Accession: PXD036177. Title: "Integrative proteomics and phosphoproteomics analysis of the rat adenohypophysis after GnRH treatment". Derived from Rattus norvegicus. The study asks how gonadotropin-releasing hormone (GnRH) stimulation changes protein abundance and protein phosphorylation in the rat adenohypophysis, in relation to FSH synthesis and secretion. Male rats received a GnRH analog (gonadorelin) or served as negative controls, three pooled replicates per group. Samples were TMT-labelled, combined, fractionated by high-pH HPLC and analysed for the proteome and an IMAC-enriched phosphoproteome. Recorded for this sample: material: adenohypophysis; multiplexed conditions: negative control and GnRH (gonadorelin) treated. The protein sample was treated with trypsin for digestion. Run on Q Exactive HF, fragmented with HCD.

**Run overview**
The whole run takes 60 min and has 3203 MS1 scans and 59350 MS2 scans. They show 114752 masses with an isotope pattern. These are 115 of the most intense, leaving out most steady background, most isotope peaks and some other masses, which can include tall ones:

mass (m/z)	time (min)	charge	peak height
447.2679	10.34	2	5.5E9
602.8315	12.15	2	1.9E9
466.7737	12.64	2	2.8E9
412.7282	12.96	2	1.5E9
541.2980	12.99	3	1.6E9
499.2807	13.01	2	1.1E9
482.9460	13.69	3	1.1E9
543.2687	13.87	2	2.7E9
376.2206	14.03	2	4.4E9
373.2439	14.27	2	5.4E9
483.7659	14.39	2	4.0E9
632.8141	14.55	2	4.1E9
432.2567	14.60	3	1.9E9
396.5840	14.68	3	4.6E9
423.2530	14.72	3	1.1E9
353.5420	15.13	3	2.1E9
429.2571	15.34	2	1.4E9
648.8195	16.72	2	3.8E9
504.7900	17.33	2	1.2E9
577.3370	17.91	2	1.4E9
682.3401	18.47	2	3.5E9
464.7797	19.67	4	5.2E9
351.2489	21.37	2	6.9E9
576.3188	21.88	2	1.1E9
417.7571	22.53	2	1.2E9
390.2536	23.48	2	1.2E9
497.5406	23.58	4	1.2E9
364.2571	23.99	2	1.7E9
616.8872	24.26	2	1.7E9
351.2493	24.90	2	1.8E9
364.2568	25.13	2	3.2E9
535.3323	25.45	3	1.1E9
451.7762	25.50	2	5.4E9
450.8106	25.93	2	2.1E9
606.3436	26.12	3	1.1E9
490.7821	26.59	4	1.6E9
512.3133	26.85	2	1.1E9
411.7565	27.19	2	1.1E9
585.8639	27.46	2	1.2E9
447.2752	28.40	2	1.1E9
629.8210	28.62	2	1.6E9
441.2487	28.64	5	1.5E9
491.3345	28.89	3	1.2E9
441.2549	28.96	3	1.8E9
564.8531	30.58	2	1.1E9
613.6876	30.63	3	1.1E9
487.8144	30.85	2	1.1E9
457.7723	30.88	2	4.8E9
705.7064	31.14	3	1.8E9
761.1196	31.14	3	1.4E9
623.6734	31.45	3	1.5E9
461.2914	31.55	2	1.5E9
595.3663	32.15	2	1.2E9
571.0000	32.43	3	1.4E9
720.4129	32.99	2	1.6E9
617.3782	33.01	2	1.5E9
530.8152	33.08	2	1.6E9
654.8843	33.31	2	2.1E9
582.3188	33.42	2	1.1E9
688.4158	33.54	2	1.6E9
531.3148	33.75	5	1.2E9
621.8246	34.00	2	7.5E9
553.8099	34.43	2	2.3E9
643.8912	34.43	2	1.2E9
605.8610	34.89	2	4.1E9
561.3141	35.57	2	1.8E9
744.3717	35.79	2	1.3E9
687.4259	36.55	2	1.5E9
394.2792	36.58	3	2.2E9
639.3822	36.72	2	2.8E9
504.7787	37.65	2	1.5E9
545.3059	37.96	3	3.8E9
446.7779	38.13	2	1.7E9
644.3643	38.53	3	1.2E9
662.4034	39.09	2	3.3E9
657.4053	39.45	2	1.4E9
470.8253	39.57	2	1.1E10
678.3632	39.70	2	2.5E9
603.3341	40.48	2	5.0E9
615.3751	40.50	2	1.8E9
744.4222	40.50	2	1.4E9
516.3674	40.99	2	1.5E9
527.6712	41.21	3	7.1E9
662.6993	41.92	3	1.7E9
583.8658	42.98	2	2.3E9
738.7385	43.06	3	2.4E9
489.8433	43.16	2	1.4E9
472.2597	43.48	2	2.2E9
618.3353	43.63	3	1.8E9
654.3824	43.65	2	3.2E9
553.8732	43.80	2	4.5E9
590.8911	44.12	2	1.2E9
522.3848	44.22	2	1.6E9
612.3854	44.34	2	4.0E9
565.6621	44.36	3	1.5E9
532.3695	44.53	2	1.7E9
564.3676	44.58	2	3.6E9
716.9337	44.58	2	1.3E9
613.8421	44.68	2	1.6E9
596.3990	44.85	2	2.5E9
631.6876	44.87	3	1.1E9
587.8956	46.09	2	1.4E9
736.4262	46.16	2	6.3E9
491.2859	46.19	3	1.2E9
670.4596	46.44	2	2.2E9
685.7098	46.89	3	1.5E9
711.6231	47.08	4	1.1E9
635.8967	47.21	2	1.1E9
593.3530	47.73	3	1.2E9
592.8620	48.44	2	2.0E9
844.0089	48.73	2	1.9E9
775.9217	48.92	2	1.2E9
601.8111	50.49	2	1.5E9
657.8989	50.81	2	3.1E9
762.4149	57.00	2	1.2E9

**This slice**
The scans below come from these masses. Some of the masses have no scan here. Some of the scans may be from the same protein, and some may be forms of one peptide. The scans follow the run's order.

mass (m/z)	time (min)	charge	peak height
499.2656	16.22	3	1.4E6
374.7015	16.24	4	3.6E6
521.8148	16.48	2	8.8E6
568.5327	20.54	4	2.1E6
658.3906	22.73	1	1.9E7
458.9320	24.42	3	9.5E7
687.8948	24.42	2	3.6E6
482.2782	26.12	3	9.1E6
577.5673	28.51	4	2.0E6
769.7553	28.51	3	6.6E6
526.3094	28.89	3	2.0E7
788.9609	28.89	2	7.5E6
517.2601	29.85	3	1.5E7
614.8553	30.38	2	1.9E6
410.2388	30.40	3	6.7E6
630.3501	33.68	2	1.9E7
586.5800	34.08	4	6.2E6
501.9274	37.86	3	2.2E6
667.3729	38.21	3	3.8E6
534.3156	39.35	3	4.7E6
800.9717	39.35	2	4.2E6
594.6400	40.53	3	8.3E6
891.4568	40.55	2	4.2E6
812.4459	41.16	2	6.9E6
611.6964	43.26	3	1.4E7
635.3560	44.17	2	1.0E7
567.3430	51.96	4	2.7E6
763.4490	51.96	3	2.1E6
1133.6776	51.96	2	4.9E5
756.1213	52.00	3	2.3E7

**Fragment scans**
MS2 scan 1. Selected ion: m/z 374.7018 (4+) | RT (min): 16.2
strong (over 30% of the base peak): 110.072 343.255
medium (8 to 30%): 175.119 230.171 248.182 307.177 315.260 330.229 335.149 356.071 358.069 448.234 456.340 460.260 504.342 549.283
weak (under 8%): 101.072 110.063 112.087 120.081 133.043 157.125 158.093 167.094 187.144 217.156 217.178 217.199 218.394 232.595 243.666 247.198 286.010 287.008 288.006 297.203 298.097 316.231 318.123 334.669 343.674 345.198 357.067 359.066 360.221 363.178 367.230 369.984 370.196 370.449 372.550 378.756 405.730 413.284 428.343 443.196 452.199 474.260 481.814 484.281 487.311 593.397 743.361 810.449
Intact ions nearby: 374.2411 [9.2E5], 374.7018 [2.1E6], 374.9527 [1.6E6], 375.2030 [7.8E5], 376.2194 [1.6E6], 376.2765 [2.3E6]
Assignments: 175.119 (y1), 335.149 (y2), 448.234 (y3), 549.283 (y4), 343.674 (y5²⁺), 743.361 (y6), 452.199 (y7²⁺), 343.255 (b1), 456.340 (b2), 593.397 (b3), 297.203 (b3²⁺), 810.449 (b5), 405.730 (b5²⁺), 474.260 (b6²⁺), 158.093 (y1-NH3), 318.123 (y2-NH3), 334.669 (y5-H2O²⁺), 363.178 (y6-H2O²⁺), 443.196 (y7-H2O²⁺), 315.260 (a1), 428.343 (a2), 370.196 (p-H2O⁴⁺), 370.449 (p-NH3⁴⁺), 298.097 (int HC(+57.02)), 110.072 (Imm-H), 112.087 (Imm-R-NH3), 133.043 (Imm-C(cam)), 230.171 (tag ion)
Call: (+229.16)-LLHC(+57.02)GHTIC(+57.02)R - 0.99

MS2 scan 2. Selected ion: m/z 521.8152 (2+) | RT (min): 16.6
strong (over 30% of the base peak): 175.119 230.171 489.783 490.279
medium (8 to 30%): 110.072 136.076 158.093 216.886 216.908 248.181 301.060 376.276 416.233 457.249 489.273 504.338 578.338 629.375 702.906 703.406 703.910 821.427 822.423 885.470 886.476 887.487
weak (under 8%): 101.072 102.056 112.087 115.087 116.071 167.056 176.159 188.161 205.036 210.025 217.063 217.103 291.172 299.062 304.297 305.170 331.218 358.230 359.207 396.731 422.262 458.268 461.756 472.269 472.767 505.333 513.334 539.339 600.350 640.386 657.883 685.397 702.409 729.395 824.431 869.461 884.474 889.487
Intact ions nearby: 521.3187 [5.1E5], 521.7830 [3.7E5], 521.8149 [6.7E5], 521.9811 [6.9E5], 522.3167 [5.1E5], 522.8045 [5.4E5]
Assignments: no assignments
Call: unknown

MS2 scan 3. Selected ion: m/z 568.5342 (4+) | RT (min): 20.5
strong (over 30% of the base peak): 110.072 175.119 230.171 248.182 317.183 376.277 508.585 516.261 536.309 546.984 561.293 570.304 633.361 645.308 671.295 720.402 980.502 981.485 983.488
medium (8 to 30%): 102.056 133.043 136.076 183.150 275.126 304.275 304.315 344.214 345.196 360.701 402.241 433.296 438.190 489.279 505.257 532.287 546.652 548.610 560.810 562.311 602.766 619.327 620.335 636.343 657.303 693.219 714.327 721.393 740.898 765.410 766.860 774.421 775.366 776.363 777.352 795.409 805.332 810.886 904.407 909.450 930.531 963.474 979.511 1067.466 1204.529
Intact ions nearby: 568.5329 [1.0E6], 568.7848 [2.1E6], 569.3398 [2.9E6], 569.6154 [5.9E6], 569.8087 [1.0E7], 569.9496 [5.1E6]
Assignments: 376.277 (y1), 536.309 (y2), 633.361 (y3), 317.183 (y3²⁺), 720.402 (y4), 360.701 (y4²⁺), 930.531 (y6), 344.214 (b1), 516.261 (b3), 645.308 (b4), 805.332 (b5), 904.407 (b6), 1067.466 (b7), 1204.529 (b8), 602.766 (b8²⁺), 671.295 (b9²⁺), 776.363 (b11²⁺), 810.886 (b12-H2O²⁺), 275.126 (int HH), 438.190 (int YHH), 102.056 (Imm-E), 110.072 (Imm-H), 133.043 (Imm-C(cam)), 136.076 (Imm-Y), 230.171 (tag ion)
Call: (+229.16)-NGDEC(+57.02)VYHHPISPC(+57.02)K(+229.16) - 0.99

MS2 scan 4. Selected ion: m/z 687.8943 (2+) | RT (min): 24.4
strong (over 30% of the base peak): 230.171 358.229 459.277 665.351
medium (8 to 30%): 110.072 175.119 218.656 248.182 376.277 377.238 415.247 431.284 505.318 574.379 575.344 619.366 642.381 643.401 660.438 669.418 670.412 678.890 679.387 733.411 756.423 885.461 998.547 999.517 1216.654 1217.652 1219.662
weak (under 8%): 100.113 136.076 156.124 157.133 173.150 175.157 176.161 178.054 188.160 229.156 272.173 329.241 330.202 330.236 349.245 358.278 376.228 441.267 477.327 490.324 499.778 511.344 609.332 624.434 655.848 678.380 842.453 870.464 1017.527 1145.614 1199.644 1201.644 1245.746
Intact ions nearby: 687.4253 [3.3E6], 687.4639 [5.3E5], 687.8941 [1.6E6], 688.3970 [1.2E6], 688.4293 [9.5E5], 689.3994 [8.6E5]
Assignments: 376.277 (y1), 505.318 (y2), 642.381 (y3), 756.423 (y4), 885.461 (y5), 998.547 (y6), 499.778 (y6²⁺), 377.238 (b1), 490.324 (b2), 619.366 (b3), 733.411 (b4), 870.464 (b5), 999.517 (b6), 349.245 (a1), 678.890 (p-H2O²⁺), 679.387 (p-NH3²⁺), 110.072 (Imm-H), 230.171 (tag ion)
Call: (+229.16)-FLENHEK(+229.16) - 0.99

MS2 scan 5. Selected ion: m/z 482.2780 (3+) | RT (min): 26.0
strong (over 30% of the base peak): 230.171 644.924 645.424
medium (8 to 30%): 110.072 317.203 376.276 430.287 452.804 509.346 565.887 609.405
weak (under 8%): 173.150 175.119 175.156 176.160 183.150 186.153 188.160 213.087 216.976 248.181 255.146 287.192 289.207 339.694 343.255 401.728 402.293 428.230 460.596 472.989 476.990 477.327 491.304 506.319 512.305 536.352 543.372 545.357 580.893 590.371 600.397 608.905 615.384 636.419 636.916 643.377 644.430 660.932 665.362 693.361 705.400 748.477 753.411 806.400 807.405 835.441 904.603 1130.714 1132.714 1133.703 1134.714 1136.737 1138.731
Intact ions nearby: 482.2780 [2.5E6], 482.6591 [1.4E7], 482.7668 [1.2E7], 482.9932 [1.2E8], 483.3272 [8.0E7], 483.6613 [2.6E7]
Assignments: 376.276 (y1), 491.304 (y2), 590.371 (y3), 705.400 (y4), 401.728 (y5²⁺), 343.255 (b1), 506.319 (b2), 643.377 (b3), 428.230 (b5²⁺), 615.384 (a3), 110.072 (Imm-H), 230.171 (tag ion)
Call: (+229.16)-IYHPN(+0.98)VDK(+229.16) - 0.90

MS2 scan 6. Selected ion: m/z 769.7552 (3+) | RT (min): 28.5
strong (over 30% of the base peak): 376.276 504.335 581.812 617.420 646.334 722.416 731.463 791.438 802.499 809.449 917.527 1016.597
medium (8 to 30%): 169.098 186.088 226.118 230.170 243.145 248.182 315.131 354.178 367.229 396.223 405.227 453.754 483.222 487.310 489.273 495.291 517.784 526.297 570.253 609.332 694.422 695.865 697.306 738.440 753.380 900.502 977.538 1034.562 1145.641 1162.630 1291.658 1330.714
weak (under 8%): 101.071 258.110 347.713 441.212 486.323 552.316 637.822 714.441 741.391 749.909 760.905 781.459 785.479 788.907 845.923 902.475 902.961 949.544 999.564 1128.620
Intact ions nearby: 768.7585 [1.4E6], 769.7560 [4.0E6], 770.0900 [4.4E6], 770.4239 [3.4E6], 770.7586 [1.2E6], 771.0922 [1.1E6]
Assignments: 376.276 (y1), 504.335 (y2), 617.420 (y3), 731.463 (y4), 802.499 (y5), 917.527 (y6), 1016.597 (y7), 1145.641 (y8), 1330.714 (y10), 749.909 (y12²⁺), 367.229 (b1), 495.291 (b3), 552.316 (b4), 609.332 (b5), 722.416 (b6), 809.449 (b7), 405.227 (b7²⁺), 453.754 (b8²⁺), 977.538 (b9), 489.273 (b9²⁺), 1034.562 (b10), 517.784 (b10²⁺), 1162.630 (b11), 581.812 (b11²⁺), 1291.658 (b12), 646.334 (b12²⁺), 695.865 (b13²⁺), 753.380 (b14²⁺), 788.907 (b15²⁺), 845.923 (b16²⁺), 486.323 (y2-H2O), 487.310 (y2-NH3), 714.441 (y4-NH3), 785.479 (y5-NH3), 900.502 (y6-NH3), 999.564 (y7-NH3), 1128.620 (y8-NH3), 741.391 (y12-NH3²⁺), 791.438 (b7-H2O), 396.223 (b7-H2O²⁺), 637.822 (b12-NH3²⁺), 694.422 (a6), 781.459 (a7), 949.544 (a9), 169.098 (int PA), 186.088 (int GQ), 226.118 (int PAG), 258.110 (int QE), 315.131 (int GQE), 354.178 (int PAGQ), 483.222 (int PAGQE), 101.071 (Imm-Q), 230.170 (tag ion)
Call: (+229.16)-HGAGGISPAGQEVDANLQK(+229.16) - 0.99

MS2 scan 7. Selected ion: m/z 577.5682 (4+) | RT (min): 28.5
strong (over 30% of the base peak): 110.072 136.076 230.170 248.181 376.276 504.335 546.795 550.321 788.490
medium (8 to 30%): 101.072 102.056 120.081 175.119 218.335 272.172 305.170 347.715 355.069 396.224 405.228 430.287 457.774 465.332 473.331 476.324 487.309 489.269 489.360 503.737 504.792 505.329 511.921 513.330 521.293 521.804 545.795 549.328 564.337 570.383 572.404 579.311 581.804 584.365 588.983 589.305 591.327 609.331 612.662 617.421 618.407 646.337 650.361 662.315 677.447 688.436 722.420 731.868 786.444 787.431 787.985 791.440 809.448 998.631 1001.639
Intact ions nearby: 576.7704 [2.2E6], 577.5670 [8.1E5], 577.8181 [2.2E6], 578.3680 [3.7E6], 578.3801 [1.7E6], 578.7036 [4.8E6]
Same neutral mass as scan 6, at another charge and at about the same time. The peaks in common include scan 6's b6, b7, b7²⁺, b9²⁺, b12²⁺, y1, y2 and y3.
Assignments: 376.276 (y1), 504.335 (y2), 617.421 (y3), 609.331 (b5), 305.170 (b5²⁺), 722.420 (b6), 809.448 (b7), 405.228 (b7²⁺), 489.269 (b9²⁺), 646.337 (b12²⁺), 487.309 (y2-NH3), 591.327 (b5-H2O), 791.440 (b7-H2O), 396.224 (b7-H2O²⁺), 101.072 (Imm-Q), 102.056 (Imm-E), 110.072 (Imm-H), 230.170 (tag ion)
Call: (+229.16)-HGAGGISPAGQEVDANLQK(+229.16) - 0.99

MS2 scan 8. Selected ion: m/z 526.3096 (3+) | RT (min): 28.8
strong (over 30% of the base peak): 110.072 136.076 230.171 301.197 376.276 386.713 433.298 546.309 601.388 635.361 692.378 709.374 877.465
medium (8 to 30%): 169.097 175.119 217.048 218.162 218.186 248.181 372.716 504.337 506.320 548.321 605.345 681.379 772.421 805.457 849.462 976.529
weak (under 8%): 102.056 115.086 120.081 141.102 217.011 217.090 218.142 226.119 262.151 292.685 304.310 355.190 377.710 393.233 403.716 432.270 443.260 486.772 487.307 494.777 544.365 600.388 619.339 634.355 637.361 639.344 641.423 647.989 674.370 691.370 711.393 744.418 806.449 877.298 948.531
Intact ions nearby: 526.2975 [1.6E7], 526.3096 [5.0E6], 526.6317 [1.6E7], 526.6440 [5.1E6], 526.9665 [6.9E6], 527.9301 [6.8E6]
Assignments: 376.276 (y1), 504.337 (y2), 601.388 (y3), 301.197 (y3²⁺), 432.270 (b2), 546.309 (b3), 709.374 (b4), 877.465 (b6), 976.529 (b7), 487.307 (y2-NH3), 292.685 (y3-NH3²⁺), 691.370 (b4-H2O), 681.379 (a4), 948.531 (a7), 136.076 (Imm-Y), 230.171 (tag ion)
Call: (+229.16)-TTNYPAVPQK(+229.16) - 0.99
Probably mixed in: (+229.16)-YLEHLSGDGK(+229.16), charge 3, m/z 526.30; its peaks: 433.298 (y2), 506.320 (b2), 548.321 (y3), 605.345 (y4), 635.361 (b3), 692.378 (y5), 772.421 (b4)

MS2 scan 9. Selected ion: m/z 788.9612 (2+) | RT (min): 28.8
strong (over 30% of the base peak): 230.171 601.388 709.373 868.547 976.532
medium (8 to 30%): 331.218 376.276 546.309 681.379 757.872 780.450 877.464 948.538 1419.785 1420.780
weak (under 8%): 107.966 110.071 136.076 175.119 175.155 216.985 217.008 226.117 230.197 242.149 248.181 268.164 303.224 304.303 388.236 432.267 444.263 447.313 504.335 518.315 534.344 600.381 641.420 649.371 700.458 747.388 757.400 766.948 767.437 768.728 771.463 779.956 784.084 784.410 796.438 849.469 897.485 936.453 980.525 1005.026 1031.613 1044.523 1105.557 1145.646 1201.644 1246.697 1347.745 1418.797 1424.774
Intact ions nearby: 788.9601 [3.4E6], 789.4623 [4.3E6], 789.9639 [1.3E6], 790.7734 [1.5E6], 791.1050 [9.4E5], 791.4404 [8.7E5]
Same neutral mass as scan 8, in a different charge state and at about the same time. The peaks in common include scan 8's b2, b3, b4, b6, b7, y1, y2 and y3.
Assignments: 376.276 (y1), 504.335 (y2), 601.388 (y3), 700.458 (y4), 868.547 (y6), 1031.613 (y7), 1145.646 (y8), 1246.697 (y9), 331.218 (b1), 432.267 (b2), 546.309 (b3), 709.373 (b4), 877.464 (b6), 976.532 (b7), 1201.644 (b9), 303.224 (a1), 518.315 (a3), 681.379 (a4), 849.469 (a6), 948.538 (a7), 779.956 (p-H2O²⁺), 780.450 (p-NH3²⁺), 268.164 (int PAV), 136.076 (Imm-Y), 230.171 (tag ion)
Call: (+229.16)-TTNYPAVPQK(+229.16) - 0.99

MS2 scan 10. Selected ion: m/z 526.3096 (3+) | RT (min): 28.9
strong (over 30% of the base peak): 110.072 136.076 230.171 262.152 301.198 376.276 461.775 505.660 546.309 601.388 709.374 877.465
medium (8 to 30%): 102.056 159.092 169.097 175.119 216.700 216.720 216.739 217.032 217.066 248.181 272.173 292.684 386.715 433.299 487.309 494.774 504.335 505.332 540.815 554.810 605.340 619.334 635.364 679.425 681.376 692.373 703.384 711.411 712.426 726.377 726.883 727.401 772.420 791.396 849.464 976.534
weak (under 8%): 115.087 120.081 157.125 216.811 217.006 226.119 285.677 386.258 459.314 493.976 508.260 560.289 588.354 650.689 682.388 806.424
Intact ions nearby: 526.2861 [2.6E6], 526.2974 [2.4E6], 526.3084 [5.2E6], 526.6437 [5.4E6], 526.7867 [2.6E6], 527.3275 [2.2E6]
The same precursor as scan 8 and at about the same time. Shared peaks include scan 8's b3, b4, b6, b7, y1, y2, y3 and y3²⁺.
Assignments: 376.276 (y1), 504.335 (y2), 601.388 (y3), 301.198 (y3²⁺), 546.309 (b3), 709.374 (b4), 806.424 (b5), 877.465 (b6), 976.534 (b7), 487.309 (y2-NH3), 292.684 (y3-NH3²⁺), 681.376 (a4), 849.464 (a6), 136.076 (Imm-Y), 230.171 (tag ion)
Call: (+229.16)-TTNYPAVPQK(+229.16) - 0.99

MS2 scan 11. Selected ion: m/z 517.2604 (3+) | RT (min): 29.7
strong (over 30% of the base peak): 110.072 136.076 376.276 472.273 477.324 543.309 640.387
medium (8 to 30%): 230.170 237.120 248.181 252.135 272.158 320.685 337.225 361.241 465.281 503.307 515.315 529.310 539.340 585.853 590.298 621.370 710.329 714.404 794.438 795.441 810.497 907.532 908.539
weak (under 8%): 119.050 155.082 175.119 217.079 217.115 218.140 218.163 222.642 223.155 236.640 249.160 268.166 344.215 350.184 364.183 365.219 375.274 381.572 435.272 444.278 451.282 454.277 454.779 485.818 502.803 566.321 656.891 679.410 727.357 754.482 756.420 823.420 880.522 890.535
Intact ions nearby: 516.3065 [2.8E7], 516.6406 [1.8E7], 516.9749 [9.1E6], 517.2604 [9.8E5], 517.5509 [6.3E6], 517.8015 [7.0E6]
Assignments: no assignments
Call: unknown

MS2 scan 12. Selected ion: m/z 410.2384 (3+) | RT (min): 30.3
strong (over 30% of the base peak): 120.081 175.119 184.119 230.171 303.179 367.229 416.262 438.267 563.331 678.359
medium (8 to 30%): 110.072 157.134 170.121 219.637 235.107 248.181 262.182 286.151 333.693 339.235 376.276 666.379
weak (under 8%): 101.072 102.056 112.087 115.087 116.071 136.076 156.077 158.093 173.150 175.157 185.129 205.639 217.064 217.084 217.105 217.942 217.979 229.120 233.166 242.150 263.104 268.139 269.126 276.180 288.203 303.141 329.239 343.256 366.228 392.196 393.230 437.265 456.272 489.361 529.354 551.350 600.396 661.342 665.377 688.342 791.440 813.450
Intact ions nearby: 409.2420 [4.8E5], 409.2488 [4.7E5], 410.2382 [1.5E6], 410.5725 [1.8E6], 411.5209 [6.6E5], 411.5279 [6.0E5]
Assignments: 175.119 (y1), 303.179 (y2), 416.262 (y3), 563.331 (y4), 678.359 (y5), 791.440 (y6), 367.229 (b1), 184.119 (b1²⁺), 438.267 (b2), 219.637 (b2²⁺), 551.350 (b3), 276.180 (b3²⁺), 666.379 (b4), 333.693 (b4²⁺), 813.450 (b5), 158.093 (y1-NH3), 286.151 (y2-NH3), 339.235 (a1), 157.134 (int AL-CO), 185.129 (int AL), 229.120 (int LD), 235.107 (int DF-CO), 242.150 (int IQ), 263.104 (int DF), 101.072 (Imm-Q), 110.072 (Imm-H), 112.087 (Imm-R-NH3), 120.081 (Imm-F), 230.171 (tag ion)
Call: (+229.16)-HALDFIQR - 0.99

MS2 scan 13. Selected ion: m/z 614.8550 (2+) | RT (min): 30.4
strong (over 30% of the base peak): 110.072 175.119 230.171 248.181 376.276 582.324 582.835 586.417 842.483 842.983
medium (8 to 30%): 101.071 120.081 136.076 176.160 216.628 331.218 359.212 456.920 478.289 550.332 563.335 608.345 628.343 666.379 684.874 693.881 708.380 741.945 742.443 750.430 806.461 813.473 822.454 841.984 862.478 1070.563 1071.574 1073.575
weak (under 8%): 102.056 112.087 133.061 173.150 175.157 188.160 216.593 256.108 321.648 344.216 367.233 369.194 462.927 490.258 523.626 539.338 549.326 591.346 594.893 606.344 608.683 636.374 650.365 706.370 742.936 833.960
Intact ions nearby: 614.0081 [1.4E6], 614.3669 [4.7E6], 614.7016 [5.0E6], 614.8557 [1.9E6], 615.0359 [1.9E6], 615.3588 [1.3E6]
Same neutral mass as scan 12, in a different charge state and at about the same time. The peaks in common include that scan's b1, b4, y1 and y4.
Assignments: 175.119 (y1), 563.335 (y4), 862.478 (y7), 367.233 (b1), 666.379 (b4), 606.344 (p-NH3²⁺), 101.071 (Imm-Q), 110.072 (Imm-H), 112.087 (Imm-R-NH3), 120.081 (Imm-F), 230.171 (tag ion)
Call: (+229.16)-HALDFIQR - 0.90

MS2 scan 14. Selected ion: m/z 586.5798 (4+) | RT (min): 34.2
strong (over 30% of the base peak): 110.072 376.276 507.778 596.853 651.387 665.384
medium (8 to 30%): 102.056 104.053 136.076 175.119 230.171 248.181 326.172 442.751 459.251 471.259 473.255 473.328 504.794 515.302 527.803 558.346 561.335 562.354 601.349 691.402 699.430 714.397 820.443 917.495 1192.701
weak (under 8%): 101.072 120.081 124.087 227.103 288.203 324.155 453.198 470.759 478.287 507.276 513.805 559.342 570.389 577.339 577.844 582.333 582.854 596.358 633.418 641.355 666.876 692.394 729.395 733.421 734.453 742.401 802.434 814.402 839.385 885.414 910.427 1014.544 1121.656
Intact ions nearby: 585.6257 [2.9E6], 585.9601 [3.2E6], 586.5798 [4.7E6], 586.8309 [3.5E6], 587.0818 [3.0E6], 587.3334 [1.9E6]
Assignments: 376.276 (y1), 562.354 (y2), 691.402 (y3), 820.443 (y4), 917.495 (y5), 459.251 (y5²⁺), 1014.544 (y6), 507.778 (y6²⁺), 504.794 (b4²⁺), 1121.656 (b5), 561.335 (b5²⁺), 1192.701 (b6), 596.853 (b6²⁺), 665.384 (b7²⁺), 802.434 (y4-H2O), 227.103 (int PE), 324.155 (int PPE), 453.198 (int PPEE), 102.056 (Imm-E), 110.072 (Imm-H), 136.076 (Imm-Y), 230.171 (tag ion)
Call: (+229.16)-EK(+229.16)YELAHPPEEWK(+229.16) - 0.99

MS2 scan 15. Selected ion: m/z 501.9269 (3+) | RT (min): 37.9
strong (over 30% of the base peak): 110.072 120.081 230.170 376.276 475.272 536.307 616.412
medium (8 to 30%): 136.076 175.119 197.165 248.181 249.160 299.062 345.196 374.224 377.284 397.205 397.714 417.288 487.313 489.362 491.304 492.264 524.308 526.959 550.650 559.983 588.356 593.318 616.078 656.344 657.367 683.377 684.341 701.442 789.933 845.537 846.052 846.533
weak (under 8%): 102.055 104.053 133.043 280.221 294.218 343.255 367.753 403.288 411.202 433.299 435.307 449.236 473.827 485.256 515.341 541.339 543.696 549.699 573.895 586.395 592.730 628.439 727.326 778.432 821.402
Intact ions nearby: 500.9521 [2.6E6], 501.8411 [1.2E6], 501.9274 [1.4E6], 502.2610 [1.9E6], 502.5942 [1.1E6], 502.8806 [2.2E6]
Assignments: 376.276 (y1), 536.307 (y2), 683.377 (y3), 524.308 (b2), 684.341 (b3), 821.402 (b4), 411.202 (b4²⁺), 656.344 (a3), 110.072 (Imm-H), 120.081 (Imm-F), 133.043 (Imm-C(cam)), 230.170 (tag ion)
Call: (+229.16)-FFC(+57.02)HFC(+57.02)K(+229.16) - 0.99

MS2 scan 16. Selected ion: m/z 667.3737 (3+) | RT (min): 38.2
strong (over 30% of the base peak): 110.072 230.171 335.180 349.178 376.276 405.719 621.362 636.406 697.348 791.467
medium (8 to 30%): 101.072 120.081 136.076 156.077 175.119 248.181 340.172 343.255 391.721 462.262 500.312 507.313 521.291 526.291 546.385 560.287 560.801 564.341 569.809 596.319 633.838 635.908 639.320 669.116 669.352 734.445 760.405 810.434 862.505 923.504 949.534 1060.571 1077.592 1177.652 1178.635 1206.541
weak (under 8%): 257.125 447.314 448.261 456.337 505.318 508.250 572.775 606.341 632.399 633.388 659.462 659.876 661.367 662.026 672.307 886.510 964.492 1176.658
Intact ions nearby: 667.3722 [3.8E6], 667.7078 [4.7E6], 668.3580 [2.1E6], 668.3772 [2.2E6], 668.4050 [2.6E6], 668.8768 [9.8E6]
Assignments: 376.276 (y1), 507.313 (y2), 564.341 (y3), 621.362 (y4), 734.445 (y5), 791.467 (y6), 862.505 (y7), 949.534 (y8), 1077.592 (y9), 560.287 (b4), 697.348 (b5), 349.178 (b5²⁺), 810.434 (b6), 405.719 (b6²⁺), 462.262 (b7²⁺), 526.291 (b8²⁺), 569.809 (b9²⁺), 633.838 (b11²⁺), 1060.571 (y9-NH3), 340.172 (b5-H2O²⁺), 560.801 (b9-H2O²⁺), 596.319 (b10-H2O²⁺), 669.352 (a5), 661.367 (p-H2O³⁺), 101.072 (Imm-Q), 110.072 (Imm-H), 230.171 (tag ion)
Call: (+229.16)-DGASHLIQSAGLGGMK(+229.16) - 0.99

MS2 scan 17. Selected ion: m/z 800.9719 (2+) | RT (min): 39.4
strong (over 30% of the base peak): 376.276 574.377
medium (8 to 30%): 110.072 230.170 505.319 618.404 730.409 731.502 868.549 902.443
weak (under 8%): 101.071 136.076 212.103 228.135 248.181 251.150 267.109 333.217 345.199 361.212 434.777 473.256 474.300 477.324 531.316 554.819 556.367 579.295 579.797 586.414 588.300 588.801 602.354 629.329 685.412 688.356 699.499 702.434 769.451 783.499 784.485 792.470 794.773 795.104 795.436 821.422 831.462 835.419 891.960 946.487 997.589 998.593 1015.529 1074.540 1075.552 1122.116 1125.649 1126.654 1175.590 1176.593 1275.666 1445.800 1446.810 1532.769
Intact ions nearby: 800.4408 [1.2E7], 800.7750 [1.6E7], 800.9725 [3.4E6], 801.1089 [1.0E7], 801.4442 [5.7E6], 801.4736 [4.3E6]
Assignments: 376.276 (y1), 586.414 (y3), 699.499 (y4), 345.199 (b1), 473.256 (b2), 902.443 (b7), 1015.529 (b8), 101.071 (Imm-Q), 230.170 (tag ion)
Call: (+229.16)-DQSGAVDLPLK(+229.16) - 0.90

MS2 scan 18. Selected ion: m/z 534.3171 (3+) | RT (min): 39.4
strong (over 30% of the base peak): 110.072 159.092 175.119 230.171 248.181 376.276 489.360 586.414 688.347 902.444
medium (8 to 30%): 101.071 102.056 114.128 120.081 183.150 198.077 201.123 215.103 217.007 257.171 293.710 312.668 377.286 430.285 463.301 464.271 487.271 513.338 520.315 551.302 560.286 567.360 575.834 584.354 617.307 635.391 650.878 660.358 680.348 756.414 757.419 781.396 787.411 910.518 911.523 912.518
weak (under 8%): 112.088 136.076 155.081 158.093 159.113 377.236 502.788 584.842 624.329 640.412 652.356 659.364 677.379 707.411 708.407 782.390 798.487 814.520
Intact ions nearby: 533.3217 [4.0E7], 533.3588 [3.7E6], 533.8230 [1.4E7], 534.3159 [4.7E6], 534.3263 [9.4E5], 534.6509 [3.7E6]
The same neutral mass as scan 17, at another charge and at about the same time. Recurring here: that scan's b7, y1 and y3.
Assignments: 376.276 (y1), 489.360 (y2), 586.414 (y3), 293.710 (y3²⁺), 814.520 (y5), 560.286 (b3), 617.307 (b4), 688.347 (b5), 787.411 (b6), 902.444 (b7), 101.071 (Imm-Q), 230.171 (tag ion)
Call: (+229.16)-DQSGAVDLPLK(+229.16) - 0.99

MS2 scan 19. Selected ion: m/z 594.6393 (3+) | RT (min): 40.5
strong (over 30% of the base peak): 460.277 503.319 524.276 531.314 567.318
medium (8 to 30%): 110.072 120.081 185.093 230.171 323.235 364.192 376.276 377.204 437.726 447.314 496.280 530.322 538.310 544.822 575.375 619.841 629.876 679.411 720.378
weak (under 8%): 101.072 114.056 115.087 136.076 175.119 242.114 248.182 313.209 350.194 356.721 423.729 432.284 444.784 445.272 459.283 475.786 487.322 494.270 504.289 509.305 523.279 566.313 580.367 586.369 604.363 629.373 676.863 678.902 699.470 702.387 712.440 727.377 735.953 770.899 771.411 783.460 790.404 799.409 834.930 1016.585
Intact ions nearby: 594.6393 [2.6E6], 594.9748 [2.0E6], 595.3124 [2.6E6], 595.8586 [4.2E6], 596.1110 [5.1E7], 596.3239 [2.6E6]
Assignments: 376.276 (y1), 323.235 (y3²⁺), 445.272 (y5²⁺), 538.310 (y6²⁺), 619.841 (y7²⁺), 676.863 (y8²⁺), 720.378 (y9²⁺), 770.899 (y10²⁺), 799.409 (y11²⁺), 834.930 (y12²⁺), 114.056 (b1), 185.093 (b2), 242.114 (b3), 790.404 (y11-H2O²⁺), 136.076 (Imm-Y), 230.171 (tag ion)
Call: (+42.01)-AAGTSNYWEDLRK(+229.16) - 0.99

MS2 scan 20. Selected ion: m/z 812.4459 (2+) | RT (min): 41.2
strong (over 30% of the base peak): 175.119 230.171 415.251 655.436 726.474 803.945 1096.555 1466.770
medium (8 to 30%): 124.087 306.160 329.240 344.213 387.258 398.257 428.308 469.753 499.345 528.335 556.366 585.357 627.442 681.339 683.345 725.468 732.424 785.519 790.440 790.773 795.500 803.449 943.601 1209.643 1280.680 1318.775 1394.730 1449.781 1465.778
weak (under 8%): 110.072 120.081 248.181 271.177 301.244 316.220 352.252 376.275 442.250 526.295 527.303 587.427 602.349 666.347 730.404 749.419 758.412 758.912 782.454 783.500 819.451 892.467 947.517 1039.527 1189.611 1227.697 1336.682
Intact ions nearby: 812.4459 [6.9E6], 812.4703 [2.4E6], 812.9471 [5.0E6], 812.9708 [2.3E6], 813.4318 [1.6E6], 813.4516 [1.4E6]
Assignments: 175.119 (y1), 892.467 (y8), 1039.527 (y9), 1096.555 (y10), 1209.643 (y11), 1280.680 (y12), 344.213 (b1), 415.251 (b2), 528.335 (b3), 585.357 (b4), 732.424 (b5), 819.451 (b6), 947.517 (b7), 1189.611 (b10), 1336.682 (b11), 1449.781 (b12), 271.177 (y2-NH3), 316.220 (a1), 387.258 (a2), 803.449 (p-H2O²⁺), 120.081 (Imm-F), 230.171 (tag ion)
Call: (+229.16)-NAIGFSQGGQFLR - 0.99

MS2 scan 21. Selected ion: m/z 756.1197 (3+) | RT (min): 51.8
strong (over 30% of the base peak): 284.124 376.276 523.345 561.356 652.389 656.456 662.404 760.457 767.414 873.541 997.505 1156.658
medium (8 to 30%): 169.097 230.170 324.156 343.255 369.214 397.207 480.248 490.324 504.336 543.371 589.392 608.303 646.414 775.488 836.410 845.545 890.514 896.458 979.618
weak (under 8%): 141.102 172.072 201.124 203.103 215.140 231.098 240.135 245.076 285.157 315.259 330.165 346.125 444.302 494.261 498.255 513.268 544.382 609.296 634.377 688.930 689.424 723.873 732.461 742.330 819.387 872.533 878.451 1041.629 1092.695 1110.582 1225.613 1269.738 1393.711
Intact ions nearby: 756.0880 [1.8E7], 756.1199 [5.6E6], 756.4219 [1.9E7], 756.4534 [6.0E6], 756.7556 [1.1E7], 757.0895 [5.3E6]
Assignments: 376.276 (y1), 504.336 (y2), 561.356 (y3), 662.404 (y4), 775.488 (y5), 890.514 (y6), 343.255 (b1), 444.302 (b2), 543.371 (b3), 656.456 (b4), 1092.695 (b8), 1156.658 (y9-H2O), 1269.738 (y10-H2O), 315.259 (a1), 285.157 (int LGN), 324.156 (int PPE), 330.165 (int DLT), 397.207 (int PELG), 494.261 (int PPELG), 608.303 (int PPELGN), 230.170 (tag ion)
Call: (+229.16)-LTVLPPELGNLDLTGQK(+229.16) - 0.99

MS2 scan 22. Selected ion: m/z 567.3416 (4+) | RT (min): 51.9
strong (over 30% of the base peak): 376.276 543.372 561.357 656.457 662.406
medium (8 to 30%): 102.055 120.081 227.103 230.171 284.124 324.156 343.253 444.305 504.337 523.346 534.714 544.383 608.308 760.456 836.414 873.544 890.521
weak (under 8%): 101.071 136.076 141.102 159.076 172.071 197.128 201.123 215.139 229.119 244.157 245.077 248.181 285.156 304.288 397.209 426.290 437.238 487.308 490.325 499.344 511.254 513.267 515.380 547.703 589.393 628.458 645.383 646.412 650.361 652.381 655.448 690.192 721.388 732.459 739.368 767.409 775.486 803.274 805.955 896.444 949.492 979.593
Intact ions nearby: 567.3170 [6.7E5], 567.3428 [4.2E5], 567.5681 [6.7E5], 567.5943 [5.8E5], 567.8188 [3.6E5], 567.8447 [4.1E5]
Same neutral mass as scan 21, in a different charge state and at about the same time. The peaks in common include that scan's b3, b4, y1, y2, y3, y4, y5 and y6.
Assignments: 376.276 (y1), 504.337 (y2), 561.357 (y3), 662.406 (y4), 775.486 (y5), 890.521 (y6), 805.955 (y13²⁺), 343.253 (b1), 444.305 (b2), 543.372 (b3), 656.457 (b4), 979.593 (b7), 487.308 (y2-NH3), 244.157 (y2-NH3²⁺), 645.383 (y4-NH3), 426.290 (b2-H2O), 515.380 (a3), 628.458 (a4), 159.076 (int TG), 172.071 (int GN), 197.128 (int LT-H2O), 201.123 (int TV), 215.139 (int LT), 227.103 (int PE), 229.119 (int LD), 285.156 (int LGN), 324.156 (int PPE), 397.209 (int PELG), 437.238 (int LPPE), 511.254 (int PELGN), 608.308 (int PPELGN), 101.071 (Imm-Q), 102.055 (Imm-E), 230.171 (tag ion)
Call: (+229.16)-LTVLPPELGNLDLTGQK(+229.16) - 0.99
Probably mixed in: (+229.16)-LFVGNLPADITEDEFK(+229.16), charge 4, m/z 567.32; its peaks: 490.325 (b2), 523.346 (y2), 589.393 (b3), 646.412 (b4), 760.456 (b5), 873.544 (b6)

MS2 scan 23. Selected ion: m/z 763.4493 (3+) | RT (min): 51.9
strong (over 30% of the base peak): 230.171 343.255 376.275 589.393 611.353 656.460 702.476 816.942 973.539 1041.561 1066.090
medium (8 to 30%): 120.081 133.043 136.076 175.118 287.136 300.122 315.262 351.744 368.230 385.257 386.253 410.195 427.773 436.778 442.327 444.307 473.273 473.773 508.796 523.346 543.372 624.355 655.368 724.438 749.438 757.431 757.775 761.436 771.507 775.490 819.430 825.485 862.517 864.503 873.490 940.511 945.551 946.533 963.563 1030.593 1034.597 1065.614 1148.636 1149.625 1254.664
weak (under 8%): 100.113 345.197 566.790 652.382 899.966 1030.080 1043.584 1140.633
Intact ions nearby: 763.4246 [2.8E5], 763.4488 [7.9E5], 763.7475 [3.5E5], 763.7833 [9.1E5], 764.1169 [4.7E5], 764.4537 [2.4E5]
Assignments: 376.275 (y1), 775.490 (y5), 816.942 (y13²⁺), 873.490 (y14²⁺), 973.539 (y16²⁺), 343.255 (b1), 444.307 (b2), 543.372 (b3), 656.460 (b4), 315.262 (a1), 757.431 (p-H2O³⁺), 757.775 (p-NH3³⁺), 287.136 (int TGQ), 230.171 (tag ion)
Call: (+229.16)-LTVLPPELGNLDLTGQK(+229.16) plus a sodium ion in place of a proton (+21.982 Da), site not determined - 0.40

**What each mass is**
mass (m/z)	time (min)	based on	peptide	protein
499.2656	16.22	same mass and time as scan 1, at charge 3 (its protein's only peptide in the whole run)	(+229.16)-LLHC(+57.02)GHTIC(+57.02)R	Trim32 (rests on one peptide)
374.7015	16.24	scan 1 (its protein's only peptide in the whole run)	(+229.16)-LLHC(+57.02)GHTIC(+57.02)R	Trim32 (rests on one peptide)
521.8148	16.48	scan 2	unassigned	-
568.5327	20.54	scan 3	(+229.16)-NGDEC(+57.02)VYHHPISPC(+57.02)K(+229.16)	Zc3h14
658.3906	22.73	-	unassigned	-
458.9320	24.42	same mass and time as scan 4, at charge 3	(+229.16)-FLENHEK(+229.16)	Prpf40a
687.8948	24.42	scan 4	(+229.16)-FLENHEK(+229.16)	Prpf40a
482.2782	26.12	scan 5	(+229.16)-IYHPN(+0.98)VDK(+229.16)	Ube2n
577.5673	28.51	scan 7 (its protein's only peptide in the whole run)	(+229.16)-HGAGGISPAGQEVDANLQK(+229.16)	Mtx3 (rests on one peptide)
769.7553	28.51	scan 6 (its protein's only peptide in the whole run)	(+229.16)-HGAGGISPAGQEVDANLQK(+229.16)	Mtx3 (rests on one peptide)
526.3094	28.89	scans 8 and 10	(+229.16)-TTNYPAVPQK(+229.16)	Zc3h14
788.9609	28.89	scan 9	(+229.16)-TTNYPAVPQK(+229.16)	Zc3h14
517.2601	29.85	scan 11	unassigned	-
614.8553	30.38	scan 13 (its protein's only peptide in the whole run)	(+229.16)-HALDFIQR	Aspa (rests on one peptide)
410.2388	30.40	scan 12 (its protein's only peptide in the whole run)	(+229.16)-HALDFIQR	Aspa (rests on one peptide)
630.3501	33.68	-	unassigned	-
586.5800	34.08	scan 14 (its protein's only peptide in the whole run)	(+229.16)-EK(+229.16)YELAHPPEEWK(+229.16)	Ptk2 (rests on one peptide)
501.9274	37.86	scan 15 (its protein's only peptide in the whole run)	(+229.16)-FFC(+57.02)HFC(+57.02)K(+229.16)	Rnf115 (rests on one peptide)
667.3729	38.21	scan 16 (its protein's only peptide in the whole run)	(+229.16)-DGASHLIQSAGLGGMK(+229.16)	Slc12a7 (rests on one peptide)
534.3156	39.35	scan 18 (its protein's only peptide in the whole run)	(+229.16)-DQSGAVDLPLK(+229.16)	Xaf1 (rests on one peptide)
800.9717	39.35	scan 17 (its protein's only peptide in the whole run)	(+229.16)-DQSGAVDLPLK(+229.16)	Xaf1 (rests on one peptide)
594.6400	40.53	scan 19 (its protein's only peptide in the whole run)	(+42.01)-AAGTSNYWEDLRK(+229.16)	Gosr1 (rests on one peptide)
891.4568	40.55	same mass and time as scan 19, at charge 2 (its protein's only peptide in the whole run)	(+42.01)-AAGTSNYWEDLRK(+229.16)	Gosr1 (rests on one peptide)
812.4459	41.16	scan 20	(+229.16)-NAIGFSQGGQFLR	Ppt1
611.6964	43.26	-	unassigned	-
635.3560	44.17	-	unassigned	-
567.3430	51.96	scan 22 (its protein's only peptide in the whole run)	(+229.16)-LTVLPPELGNLDLTGQK(+229.16)	Rsu1 (rests on one peptide)
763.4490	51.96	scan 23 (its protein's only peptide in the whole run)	(+229.16)-LTVLPPELGNLDLTGQK(+229.16) and a sodium ion in place of a proton (+21.982 Da), position not fixed by the fragments (only a guess)	Rsu1, if the peptide is right (rests on one peptide)
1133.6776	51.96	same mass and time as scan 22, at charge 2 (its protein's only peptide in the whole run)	(+229.16)-LTVLPPELGNLDLTGQK(+229.16)	Rsu1 (rests on one peptide)
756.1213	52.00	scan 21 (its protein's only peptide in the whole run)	(+229.16)-LTVLPPELGNLDLTGQK(+229.16)	Rsu1 (rests on one peptide)

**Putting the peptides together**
- Scans 3, 8, 9 and 10: 2 peptides of Zinc finger CCCH domain-containing protein 14 (Zc3h14, Q7TMD5). These scans cover residues 369-378 and 609-623 of its 736 residues.